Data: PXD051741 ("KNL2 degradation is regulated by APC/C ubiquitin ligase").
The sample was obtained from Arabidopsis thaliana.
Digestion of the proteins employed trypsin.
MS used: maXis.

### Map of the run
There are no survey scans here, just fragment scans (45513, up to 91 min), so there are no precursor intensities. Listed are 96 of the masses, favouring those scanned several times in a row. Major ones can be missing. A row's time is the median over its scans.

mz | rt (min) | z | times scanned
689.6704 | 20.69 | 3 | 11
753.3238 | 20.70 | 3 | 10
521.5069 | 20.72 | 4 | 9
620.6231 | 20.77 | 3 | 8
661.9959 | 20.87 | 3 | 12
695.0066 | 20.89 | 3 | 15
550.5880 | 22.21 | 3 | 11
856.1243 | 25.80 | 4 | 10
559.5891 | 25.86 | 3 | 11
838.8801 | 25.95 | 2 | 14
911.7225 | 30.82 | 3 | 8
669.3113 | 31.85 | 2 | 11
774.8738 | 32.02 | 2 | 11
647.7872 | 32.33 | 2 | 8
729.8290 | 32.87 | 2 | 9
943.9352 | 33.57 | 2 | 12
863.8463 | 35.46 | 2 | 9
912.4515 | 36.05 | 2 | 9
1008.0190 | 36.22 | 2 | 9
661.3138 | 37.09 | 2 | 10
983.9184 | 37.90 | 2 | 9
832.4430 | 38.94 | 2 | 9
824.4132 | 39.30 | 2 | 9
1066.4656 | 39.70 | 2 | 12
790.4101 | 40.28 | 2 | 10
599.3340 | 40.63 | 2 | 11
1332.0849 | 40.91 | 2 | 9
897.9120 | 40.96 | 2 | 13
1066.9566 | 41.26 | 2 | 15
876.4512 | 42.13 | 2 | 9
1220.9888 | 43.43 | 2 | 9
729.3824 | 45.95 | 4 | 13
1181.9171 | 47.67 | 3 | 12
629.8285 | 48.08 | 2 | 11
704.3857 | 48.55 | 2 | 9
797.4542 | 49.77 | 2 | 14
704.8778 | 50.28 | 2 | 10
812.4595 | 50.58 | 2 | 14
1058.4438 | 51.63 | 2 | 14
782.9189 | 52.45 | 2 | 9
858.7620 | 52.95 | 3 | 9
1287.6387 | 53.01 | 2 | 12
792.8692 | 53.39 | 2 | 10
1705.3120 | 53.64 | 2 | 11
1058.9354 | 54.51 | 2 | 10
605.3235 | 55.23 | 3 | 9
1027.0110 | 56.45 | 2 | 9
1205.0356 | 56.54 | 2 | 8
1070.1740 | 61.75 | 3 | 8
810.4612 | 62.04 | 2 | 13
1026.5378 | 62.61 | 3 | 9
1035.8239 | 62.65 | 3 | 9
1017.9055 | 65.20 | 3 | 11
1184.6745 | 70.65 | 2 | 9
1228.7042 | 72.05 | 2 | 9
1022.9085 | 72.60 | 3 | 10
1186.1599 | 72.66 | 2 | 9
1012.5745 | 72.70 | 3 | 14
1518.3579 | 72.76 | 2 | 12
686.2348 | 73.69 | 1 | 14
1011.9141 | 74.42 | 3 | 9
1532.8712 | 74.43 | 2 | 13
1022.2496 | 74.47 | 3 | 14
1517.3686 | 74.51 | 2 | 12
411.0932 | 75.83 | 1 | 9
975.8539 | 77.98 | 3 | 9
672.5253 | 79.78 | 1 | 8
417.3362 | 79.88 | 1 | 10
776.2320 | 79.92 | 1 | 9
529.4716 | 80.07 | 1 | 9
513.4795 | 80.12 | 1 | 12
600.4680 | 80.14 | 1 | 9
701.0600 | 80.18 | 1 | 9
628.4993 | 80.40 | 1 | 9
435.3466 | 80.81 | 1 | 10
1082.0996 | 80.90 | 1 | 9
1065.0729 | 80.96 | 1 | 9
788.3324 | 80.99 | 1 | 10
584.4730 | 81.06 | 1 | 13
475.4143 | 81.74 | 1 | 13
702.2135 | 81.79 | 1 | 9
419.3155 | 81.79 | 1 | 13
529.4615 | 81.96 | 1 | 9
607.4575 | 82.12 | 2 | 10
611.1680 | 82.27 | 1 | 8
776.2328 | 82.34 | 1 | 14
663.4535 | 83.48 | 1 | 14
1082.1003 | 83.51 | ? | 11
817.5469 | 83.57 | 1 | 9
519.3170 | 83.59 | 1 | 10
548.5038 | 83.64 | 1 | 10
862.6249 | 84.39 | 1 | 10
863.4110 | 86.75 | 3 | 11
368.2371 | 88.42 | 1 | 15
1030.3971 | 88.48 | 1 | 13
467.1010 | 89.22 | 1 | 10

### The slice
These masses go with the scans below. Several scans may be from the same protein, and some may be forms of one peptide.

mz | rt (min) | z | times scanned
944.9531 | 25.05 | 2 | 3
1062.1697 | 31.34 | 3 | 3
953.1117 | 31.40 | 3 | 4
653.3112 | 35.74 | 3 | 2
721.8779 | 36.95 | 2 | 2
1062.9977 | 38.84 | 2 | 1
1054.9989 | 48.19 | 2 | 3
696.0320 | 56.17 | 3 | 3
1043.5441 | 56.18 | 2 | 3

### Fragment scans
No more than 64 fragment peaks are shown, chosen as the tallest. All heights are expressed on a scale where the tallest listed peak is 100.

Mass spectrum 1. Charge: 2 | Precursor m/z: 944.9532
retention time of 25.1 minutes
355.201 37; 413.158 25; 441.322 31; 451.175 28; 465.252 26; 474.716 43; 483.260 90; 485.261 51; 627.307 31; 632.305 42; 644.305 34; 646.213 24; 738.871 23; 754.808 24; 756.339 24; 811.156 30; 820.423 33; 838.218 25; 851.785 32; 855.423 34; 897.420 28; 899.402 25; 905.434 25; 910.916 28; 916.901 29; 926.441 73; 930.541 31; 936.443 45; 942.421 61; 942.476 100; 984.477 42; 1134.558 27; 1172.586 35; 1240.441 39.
Peaks accounted for: 632.31 = y7; 905.43 = y10 +SSV; 355.20 = b4; 483.26 = b5 +Q; 627.31 = b7 +GS; 756.34 = b8 +E; 855.42 = b9 +V; 984.48 = b10 +E; 465.25 = b5-H2O; 936.44 = parent-NH3^2
Sequence: VPASQGSEVESSVGGGSAQR
Confidence in the match: weak
Protein: Cyclin-T1-5 (CYCT1-5, Q9FKE6), if the peptide is right

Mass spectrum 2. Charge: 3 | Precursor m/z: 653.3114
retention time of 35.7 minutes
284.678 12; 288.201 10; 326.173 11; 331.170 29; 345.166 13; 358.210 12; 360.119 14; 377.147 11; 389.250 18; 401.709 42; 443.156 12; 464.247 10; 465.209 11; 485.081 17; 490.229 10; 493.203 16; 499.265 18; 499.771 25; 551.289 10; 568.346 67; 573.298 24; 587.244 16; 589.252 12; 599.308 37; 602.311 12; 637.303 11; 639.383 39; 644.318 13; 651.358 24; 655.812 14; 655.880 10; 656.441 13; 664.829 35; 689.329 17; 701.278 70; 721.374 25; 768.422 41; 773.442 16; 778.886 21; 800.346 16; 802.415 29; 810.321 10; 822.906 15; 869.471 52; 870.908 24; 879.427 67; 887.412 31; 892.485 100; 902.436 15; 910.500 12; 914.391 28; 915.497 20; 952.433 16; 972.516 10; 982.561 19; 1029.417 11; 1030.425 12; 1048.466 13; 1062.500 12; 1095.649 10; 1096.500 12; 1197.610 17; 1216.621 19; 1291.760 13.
Peaks accounted for: 773.44 = y7; 910.50 = y8 +H; 1197.61 = y11 +GTE; 599.31 = y11^2; 664.83 = y12^2 +M; 721.37 = y13^2 +L; 778.89 = y14^2 +D; 879.43 = y16^2 +NS; 892.49 = y8-H2O; 870.91 = y16-NH3^2; 1030.43 = b10-H2O
Sequence: AENSDLMGTEHGEILDVK
Confidence in the match: strong
Protein: Cyclin-T1-5 (CYCT1-5, Q9FKE6)
Probable co-eluting peptide: VAPEEHPVLLTEAPLNPK [z=3] - 358.21 = y3; 568.35 = y5; 639.38 = y6; 768.42 = y7; 869.47 = y8; 972.52 = b9; 982.56 = y9; 1095.65 = y10; 1291.76 = y12

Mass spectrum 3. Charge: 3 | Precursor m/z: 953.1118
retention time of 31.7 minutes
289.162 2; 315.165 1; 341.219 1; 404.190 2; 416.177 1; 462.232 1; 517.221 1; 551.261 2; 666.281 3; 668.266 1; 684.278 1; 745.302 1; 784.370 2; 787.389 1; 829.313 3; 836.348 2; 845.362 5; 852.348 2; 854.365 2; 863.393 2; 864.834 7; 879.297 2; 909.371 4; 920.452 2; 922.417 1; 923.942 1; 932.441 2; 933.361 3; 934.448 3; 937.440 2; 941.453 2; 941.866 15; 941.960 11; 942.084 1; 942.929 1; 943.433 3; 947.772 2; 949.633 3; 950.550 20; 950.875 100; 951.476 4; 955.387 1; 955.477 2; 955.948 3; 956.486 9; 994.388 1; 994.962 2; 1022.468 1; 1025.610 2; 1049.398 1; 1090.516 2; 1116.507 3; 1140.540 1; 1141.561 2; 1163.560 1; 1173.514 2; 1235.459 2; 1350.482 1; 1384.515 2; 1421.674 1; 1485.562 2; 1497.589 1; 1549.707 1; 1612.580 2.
Peaks accounted for: 787.39 = y14^2; 937.44 = y18^2; 994.96 = y19^2 +N[+0.9840]; 1116.51 = y21^2 +NE; 1173.51 = y22^2 +N
Sequence: GVLNQNNEN[+0.9840]GGGEAANVSVDNKEEIER
Confidence in the match: weak
Protein: Cyclin-T1-5 (CYCT1-5, Q9FKE6), if the peptide is right

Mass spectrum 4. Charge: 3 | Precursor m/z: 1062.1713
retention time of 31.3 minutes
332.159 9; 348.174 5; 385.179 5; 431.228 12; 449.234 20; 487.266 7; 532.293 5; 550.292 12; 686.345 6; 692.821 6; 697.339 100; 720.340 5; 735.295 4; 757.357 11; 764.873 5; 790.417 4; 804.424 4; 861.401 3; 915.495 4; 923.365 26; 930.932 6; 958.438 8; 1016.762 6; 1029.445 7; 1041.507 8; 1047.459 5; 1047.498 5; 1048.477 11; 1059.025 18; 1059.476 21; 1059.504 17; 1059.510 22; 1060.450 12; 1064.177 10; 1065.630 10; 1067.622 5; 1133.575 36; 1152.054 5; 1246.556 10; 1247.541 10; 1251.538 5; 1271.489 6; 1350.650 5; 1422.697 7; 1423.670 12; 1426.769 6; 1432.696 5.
Peaks accounted for: no ion series assigned
Sequence: no peptide assigned

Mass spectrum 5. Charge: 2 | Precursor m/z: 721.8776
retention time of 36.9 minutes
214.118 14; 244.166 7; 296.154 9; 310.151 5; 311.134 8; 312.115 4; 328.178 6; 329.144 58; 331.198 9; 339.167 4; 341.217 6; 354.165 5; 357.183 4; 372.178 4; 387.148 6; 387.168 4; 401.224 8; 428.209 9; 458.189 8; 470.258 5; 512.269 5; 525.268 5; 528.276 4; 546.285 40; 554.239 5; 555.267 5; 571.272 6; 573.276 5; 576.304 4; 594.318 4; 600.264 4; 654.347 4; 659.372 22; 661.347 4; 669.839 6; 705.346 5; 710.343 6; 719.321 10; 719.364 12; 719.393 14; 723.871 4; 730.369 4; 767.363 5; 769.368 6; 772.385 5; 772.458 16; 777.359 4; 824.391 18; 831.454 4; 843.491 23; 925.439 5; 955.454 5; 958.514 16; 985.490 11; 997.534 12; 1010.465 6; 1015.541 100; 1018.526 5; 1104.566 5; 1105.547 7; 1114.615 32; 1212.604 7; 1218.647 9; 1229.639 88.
Peaks accounted for: 244.17 = y2 +PK; 331.20 = y3 +S; 546.29 = y5 +SQ; 659.37 = y6 +I; 772.46 = y7 +L; 843.49 = y8 +A; 958.51 = y9 +D; 1015.54 = y10 +G; 1114.62 = y11 +V; 1229.64 = y12 +D; 214.12 = b2 +NV; 329.14 = b3 +D; 428.21 = b4 +V; 600.26 = b6 +GD; 528.28 = y5-H2O; 997.53 = y10-H2O; 1212.60 = y12-NH3; 311.13 = b3-H2O; 312.12 = b3-NH3; 767.36 = b8-NH3; 387.15 = internal DVGD
Sequence: NVDVGDALISQSPK
Confidence in the match: very strong
Protein: Cyclin-T1-5 (CYCT1-5, Q9FKE6)

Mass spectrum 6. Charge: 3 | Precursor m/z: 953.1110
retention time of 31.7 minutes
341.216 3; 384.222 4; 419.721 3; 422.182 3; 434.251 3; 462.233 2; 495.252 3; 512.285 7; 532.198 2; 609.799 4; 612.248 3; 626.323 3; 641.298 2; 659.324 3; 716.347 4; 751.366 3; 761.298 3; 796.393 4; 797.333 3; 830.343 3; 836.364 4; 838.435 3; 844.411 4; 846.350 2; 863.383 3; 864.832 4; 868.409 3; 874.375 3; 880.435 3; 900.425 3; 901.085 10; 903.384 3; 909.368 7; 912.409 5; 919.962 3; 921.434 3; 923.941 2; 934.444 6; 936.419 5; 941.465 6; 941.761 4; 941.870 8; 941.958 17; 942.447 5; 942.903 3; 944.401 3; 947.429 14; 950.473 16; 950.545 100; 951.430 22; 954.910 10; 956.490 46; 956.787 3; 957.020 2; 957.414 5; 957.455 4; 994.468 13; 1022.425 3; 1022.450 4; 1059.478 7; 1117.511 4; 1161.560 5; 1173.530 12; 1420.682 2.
Peaks accounted for: 609.80 = y10^2; 659.32 = y11^2 +V; 716.35 = y12^2 +N; 880.44 = y16^2; 1059.48 = y20^2; 1173.53 = y22^2 +NN; 863.38 = y24^3 +NQ; 384.22 = b4; 512.29 = b5 +Q; 626.32 = b6 +N; 900.43 = y7-NH3; 495.25 = b5-NH3; 947.43 = parent-NH3^3
Sequence: GVLNQNNEN[+0.9840]GGGEAANVSVDNKEEIER
Confidence in the match: weak
Other contenders: GVLNQNN[+0.9840]ENGGGEAANVSVDNKEEIER (very weak)
Protein: Cyclin-T1-5 (CYCT1-5, Q9FKE6)

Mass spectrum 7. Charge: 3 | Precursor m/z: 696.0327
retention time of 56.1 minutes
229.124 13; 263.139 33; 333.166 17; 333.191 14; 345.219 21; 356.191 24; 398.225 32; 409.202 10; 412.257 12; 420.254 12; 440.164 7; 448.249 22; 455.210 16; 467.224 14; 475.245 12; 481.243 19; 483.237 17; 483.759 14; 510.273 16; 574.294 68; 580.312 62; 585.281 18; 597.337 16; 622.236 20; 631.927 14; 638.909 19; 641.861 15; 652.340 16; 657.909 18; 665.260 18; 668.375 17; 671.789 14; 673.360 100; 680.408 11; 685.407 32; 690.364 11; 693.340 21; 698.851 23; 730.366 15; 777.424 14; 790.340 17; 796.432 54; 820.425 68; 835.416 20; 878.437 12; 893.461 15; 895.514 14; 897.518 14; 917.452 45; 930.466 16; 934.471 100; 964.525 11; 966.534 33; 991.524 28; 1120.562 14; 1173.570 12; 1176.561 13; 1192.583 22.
Peaks accounted for: 345.22 = y3 +GLR; 574.29 = y5 +ND; 673.36 = y6 +V; 820.43 = y7 +F; 934.47 = y8 +N; 1120.56 = y9 +W; 597.34 = b6; 668.38 = b7 +A; 796.43 = b8 +Q; 895.51 = b9 +V; 966.53 = b10 +A; 917.45 = y8-NH3; 1173.57 = y10-H2O; 467.22 = b5-NH3; 580.31 = b6-NH3; 690.36 = parent-NH3^3; 412.26 = internal LAQV
Sequence: VAQNALAQVAWNFVNDGLR
Confidence in the match: very strong
Protein: Cyclin-T1-5 (CYCT1-5, Q9FKE6) (or a close relative)

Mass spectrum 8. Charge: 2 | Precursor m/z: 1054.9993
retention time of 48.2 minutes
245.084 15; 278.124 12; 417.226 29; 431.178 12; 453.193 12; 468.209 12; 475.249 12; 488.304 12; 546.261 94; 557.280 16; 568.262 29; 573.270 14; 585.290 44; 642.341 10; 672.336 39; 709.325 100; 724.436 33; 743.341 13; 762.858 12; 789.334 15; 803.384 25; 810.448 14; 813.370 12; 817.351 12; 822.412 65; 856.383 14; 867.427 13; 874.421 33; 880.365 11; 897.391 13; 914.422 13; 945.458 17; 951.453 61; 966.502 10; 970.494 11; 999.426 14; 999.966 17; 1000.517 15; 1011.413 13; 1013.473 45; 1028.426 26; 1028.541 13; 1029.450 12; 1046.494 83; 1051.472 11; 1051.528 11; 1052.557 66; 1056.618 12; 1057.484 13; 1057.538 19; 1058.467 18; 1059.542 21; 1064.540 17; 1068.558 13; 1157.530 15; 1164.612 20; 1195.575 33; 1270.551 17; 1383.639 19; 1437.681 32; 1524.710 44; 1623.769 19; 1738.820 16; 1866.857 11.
Peaks accounted for: 417.23 = y3 +QNR; 546.26 = y4 +E; 709.33 = y5 +Y; 822.41 = y6 +L; 951.45 = y7 +E; 1064.54 = y8 +L; 1195.58 = y9 +M; 1437.68 = y11 +NQ; 1524.71 = y12 +S; 762.86 = y12^2; 1623.77 = y13 +V; 1738.82 = y14 +D; 585.29 = b5; 914.42 = b8 +SNQ; 803.38 = y13-H2O^2; 468.21 = b4-H2O; 568.26 = b5-NH3; 897.39 = b8-NH3; 1028.43 = b9-NH3; 1270.55 = b11-NH3; 1383.64 = b12-NH3; 1046.49 = parent-NH3^2; 431.18 = internal EDVS
Sequence: QLEDVSNQMLELYEQNR
Confidence in the match: very strong
Protein: Cyclin-T1-5 (CYCT1-5, Q9FKE6) (or a close relative)

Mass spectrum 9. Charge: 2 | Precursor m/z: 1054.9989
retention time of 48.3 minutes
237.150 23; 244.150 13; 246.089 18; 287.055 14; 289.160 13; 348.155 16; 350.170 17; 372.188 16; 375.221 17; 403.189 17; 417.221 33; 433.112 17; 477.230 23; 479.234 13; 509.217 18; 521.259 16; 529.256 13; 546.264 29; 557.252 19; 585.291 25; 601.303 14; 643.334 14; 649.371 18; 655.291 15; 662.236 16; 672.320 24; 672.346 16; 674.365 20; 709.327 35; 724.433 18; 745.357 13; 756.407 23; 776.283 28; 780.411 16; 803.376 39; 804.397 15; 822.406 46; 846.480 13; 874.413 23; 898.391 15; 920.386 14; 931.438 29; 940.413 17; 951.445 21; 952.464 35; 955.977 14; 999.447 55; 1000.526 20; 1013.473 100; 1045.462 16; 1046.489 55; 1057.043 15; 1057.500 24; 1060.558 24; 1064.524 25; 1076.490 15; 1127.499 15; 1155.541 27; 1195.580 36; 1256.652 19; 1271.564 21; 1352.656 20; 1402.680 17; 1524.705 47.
The same precursor as scan 8 and at about the same time. Recurring here: that scan's y3, y4, y5, y6, y7, y8, y9 and y12.
Peaks accounted for: 289.16 = y2 +NR; 417.22 = y3 +Q; 546.26 = y4 +E; 709.33 = y5 +Y; 822.41 = y6 +L; 951.45 = y7 +E; 1064.52 = y8 +L; 1195.58 = y9 +M; 1524.71 = y12 +SNQ; 585.29 = b5; 672.32 = b6 +S; 1045.46 = b9 +NQM; 804.40 = y6-H2O; 803.38 = y13-H2O^2; 655.29 = b6-NH3; 1046.49 = parent-NH3^2
Sequence: QLEDVSNQMLELYEQNR
Confidence in the match: very strong
Protein: Cyclin-T1-5 (CYCT1-5, Q9FKE6) (or a close relative)

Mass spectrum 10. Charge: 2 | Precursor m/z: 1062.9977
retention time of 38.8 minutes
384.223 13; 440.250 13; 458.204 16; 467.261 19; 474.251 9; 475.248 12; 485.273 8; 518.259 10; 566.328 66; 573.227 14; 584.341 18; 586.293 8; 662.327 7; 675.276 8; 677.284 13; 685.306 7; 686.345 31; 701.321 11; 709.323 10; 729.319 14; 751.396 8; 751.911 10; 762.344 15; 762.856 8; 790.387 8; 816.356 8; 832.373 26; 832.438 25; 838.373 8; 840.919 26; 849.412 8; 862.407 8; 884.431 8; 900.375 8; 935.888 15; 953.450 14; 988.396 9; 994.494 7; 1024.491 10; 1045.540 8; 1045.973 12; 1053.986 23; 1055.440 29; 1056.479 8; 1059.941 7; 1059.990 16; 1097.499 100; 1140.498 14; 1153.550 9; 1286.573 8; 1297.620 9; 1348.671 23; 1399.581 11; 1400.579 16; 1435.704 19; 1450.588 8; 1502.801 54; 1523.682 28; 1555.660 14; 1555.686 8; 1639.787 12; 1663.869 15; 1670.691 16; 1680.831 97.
Peaks accounted for: 709.32 = y5; 1639.79 = y13; 1523.68 = y12-NH3; 762.34 = y12-NH3^2; 1286.57 = b11-NH3; 1053.99 = parent-H2O^2
Sequence: QLEDVSNQM[+15.9949]LELYEQNR
Confidence in the match: weak
Protein: Cyclin-T1-5 (CYCT1-5, Q9FKE6) (or a close relative), if the peptide is right

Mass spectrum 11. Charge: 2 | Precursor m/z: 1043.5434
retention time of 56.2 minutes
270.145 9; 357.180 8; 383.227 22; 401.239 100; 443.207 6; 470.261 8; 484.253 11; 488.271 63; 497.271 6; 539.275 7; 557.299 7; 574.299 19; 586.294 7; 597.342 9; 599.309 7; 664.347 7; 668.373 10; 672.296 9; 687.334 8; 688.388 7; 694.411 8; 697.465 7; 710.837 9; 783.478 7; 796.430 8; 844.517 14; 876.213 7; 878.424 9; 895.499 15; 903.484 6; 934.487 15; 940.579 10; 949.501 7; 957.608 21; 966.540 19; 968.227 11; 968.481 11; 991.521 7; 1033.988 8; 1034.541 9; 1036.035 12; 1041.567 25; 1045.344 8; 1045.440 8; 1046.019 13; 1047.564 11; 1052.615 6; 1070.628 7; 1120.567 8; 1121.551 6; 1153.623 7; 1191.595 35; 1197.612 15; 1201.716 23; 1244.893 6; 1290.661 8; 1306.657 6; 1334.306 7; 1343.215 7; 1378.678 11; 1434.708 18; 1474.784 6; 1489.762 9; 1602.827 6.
Same neutral mass as scan 7, in a different charge state and at about the same time. Shared peaks include scan 7's b6, b7, b8, b9, b10, y5, y8 and y9.
Peaks accounted for: 574.30 = y5; 934.49 = y8 +NFV; 1120.57 = y9 +W; 1191.60 = y10 +A; 1290.66 = y11 +V; 1489.76 = y13 +AQ; 1602.83 = y14 +L; 484.25 = b5; 597.34 = b6 +L; 668.37 = b7 +A; 796.43 = b8 +Q; 895.50 = b9 +V; 966.54 = b10 +A; 949.50 = b10-NH3; 1034.54 = parent-H2O^2
Sequence: VAQNALAQVAWNFVNDGLR
Confidence in the match: strong
Protein: Cyclin-T1-5 (CYCT1-5, Q9FKE6) (or a close relative)

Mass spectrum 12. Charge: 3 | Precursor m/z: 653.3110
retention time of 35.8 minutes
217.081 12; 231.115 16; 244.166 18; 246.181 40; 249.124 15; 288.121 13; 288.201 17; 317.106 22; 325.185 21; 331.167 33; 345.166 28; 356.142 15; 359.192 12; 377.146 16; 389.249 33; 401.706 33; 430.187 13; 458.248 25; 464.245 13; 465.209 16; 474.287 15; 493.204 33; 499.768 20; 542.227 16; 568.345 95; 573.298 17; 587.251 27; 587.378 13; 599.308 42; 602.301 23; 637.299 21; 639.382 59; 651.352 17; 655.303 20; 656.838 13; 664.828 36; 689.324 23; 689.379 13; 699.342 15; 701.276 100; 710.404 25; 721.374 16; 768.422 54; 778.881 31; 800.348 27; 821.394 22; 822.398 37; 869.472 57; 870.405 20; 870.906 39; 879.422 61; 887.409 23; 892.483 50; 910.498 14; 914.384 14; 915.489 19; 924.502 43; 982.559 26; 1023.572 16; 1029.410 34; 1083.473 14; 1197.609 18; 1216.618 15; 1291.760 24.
Same precursor as scan 2 and at about the same time. The peaks in common include that scan's y8, y11, y11^2, y12^2, y13^2, y14^2 and y16^2.
Peaks accounted for: 246.18 = y2 +VK; 474.29 = y4 +LD; 587.38 = y5 +I; 910.50 = y8 +HGE; 1197.61 = y11 +GTE; 599.31 = y11^2; 664.83 = y12^2 +M; 721.37 = y13^2 +L; 778.88 = y14^2 +D; 822.40 = y15^2 +S; 879.42 = y16^2 +N; 892.48 = y8-H2O; 870.91 = y16-NH3^2; 288.12 = internal GTE; 317.11 = internal NSD
Sequence: AENSDLMGTEHGEILDVK
Confidence in the match: very strong
Protein: Cyclin-T1-5 (CYCT1-5, Q9FKE6)
Probable co-eluting peptide: VAPEEHPVLLTEAPLNPK [z=3] - 244.17 = y2; 568.35 = y5; 639.38 = y6; 768.42 = y7; 869.47 = y8; 982.56 = y9; 1291.76 = y12

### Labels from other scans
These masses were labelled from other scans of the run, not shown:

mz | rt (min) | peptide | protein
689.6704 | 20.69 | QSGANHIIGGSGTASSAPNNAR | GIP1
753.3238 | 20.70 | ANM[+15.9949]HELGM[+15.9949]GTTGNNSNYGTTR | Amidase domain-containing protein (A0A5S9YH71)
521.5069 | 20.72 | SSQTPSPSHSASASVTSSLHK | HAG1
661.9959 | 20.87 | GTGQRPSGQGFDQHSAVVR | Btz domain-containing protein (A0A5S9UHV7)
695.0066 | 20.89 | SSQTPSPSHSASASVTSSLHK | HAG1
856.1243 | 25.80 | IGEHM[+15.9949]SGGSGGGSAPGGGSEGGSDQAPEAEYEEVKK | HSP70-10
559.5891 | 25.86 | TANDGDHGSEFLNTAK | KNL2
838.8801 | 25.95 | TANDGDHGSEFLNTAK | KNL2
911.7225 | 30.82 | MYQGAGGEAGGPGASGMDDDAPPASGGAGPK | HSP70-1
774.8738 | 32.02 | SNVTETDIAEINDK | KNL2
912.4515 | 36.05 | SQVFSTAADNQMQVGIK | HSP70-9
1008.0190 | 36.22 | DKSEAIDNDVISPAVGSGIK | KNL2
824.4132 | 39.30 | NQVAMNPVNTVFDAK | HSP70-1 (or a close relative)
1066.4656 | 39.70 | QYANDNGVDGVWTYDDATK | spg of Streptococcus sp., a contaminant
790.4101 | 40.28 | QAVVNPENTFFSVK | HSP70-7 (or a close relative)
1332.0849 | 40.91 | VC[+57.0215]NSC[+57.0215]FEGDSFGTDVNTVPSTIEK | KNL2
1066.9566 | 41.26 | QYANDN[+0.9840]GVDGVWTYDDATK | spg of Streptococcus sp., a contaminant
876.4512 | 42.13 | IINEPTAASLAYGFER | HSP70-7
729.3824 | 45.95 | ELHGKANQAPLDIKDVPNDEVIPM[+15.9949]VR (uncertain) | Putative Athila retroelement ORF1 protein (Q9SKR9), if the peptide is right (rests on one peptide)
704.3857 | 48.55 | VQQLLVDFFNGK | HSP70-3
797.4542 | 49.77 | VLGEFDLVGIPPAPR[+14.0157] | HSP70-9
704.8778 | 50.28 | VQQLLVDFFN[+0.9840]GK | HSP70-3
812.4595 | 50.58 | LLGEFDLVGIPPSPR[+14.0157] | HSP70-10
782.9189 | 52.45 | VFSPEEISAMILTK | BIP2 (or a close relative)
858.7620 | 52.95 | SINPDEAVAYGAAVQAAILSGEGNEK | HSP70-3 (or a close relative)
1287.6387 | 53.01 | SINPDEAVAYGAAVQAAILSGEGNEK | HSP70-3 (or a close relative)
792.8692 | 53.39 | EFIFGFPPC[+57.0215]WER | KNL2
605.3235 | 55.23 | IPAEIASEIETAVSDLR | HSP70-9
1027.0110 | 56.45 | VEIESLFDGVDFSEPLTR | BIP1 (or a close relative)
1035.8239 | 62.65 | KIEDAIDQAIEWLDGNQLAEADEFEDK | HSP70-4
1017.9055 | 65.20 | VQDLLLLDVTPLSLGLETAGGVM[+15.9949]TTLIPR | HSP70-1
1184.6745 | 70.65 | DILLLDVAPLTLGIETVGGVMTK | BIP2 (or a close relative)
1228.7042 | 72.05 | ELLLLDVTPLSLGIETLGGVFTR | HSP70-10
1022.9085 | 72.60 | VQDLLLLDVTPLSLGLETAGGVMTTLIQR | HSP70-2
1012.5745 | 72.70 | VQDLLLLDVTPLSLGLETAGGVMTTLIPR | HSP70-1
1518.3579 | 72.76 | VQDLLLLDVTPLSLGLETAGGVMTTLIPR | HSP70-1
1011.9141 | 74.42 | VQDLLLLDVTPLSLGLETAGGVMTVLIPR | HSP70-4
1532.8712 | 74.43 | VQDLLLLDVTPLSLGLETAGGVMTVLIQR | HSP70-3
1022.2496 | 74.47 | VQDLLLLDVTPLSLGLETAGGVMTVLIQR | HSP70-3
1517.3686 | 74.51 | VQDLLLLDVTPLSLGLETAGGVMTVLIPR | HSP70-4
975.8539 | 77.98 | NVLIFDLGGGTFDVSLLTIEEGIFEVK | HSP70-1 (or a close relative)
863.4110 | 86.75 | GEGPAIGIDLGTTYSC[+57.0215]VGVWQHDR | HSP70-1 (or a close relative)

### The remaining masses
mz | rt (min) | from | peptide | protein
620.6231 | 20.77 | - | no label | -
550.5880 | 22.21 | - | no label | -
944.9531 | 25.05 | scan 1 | VPASQGSEVESSVGGGSAQR (uncertain) | CYCT1-5, if the peptide is right
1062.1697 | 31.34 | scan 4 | no label | -
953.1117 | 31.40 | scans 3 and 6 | GVLNQNNEN[+0.9840]GGGEAANVSVDNKEEIER (uncertain) | CYCT1-5
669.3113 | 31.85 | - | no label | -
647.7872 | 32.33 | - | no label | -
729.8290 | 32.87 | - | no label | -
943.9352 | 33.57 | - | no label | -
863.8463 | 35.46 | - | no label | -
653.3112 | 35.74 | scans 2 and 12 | AENSDLMGTEHGEILDVK | CYCT1-5
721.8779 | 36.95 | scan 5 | NVDVGDALISQSPK | CYCT1-5
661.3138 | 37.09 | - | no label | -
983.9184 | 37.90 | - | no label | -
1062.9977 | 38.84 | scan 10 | QLEDVSNQM[+15.9949]LELYEQNR (uncertain) | CYCT1-5 (or a close relative), if the peptide is right
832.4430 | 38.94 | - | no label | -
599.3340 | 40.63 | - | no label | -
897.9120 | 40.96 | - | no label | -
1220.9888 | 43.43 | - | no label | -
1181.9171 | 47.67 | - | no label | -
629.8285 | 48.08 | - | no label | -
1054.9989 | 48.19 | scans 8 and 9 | QLEDVSNQMLELYEQNR | CYCT1-5 (or a close relative)
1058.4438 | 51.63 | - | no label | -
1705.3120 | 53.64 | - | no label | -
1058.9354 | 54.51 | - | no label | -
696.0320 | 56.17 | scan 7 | VAQNALAQVAWNFVNDGLR | CYCT1-5 (or a close relative)
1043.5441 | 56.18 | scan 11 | VAQNALAQVAWNFVNDGLR | CYCT1-5 (or a close relative)
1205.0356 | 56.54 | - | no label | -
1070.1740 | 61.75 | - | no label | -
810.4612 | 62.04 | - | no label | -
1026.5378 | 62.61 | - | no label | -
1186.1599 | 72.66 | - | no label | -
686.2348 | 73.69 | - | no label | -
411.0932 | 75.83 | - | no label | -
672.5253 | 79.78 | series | likely a PEG-type polymer or detergent, one of a series 44.026 Da apart in neutral mass | -
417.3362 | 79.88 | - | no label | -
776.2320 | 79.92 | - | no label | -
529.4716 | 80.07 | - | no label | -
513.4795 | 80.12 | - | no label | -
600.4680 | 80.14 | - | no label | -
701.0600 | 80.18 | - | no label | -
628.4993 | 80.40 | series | likely a PEG-type polymer or detergent, one of a series 44.026 Da apart in neutral mass | -
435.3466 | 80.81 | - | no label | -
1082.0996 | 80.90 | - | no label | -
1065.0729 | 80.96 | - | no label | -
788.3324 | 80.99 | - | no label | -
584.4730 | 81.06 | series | likely a PEG-type polymer or detergent, one of a series 44.026 Da apart in neutral mass | -
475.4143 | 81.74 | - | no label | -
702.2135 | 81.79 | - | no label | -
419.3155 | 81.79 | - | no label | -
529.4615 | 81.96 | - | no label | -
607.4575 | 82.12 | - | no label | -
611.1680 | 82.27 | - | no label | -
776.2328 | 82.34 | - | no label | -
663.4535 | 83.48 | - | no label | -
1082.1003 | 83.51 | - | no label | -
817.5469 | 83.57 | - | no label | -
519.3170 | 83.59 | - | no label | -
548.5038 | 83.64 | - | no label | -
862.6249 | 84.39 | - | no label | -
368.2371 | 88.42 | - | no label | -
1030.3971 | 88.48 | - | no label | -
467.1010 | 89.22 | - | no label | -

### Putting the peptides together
- Scans 2, 5, 6, 7, 8, 9, 11 and 12: 5 peptides of Cyclin-T1-5 (CYCT1-5, Q9FKE6). These scans cover residues 191-209, 255-271, 330-356, 412-425 and 488-505 of its 579 residues. 2 of the peptides could also come from a close relative. Scans 1, 3 and 10 may belong here too.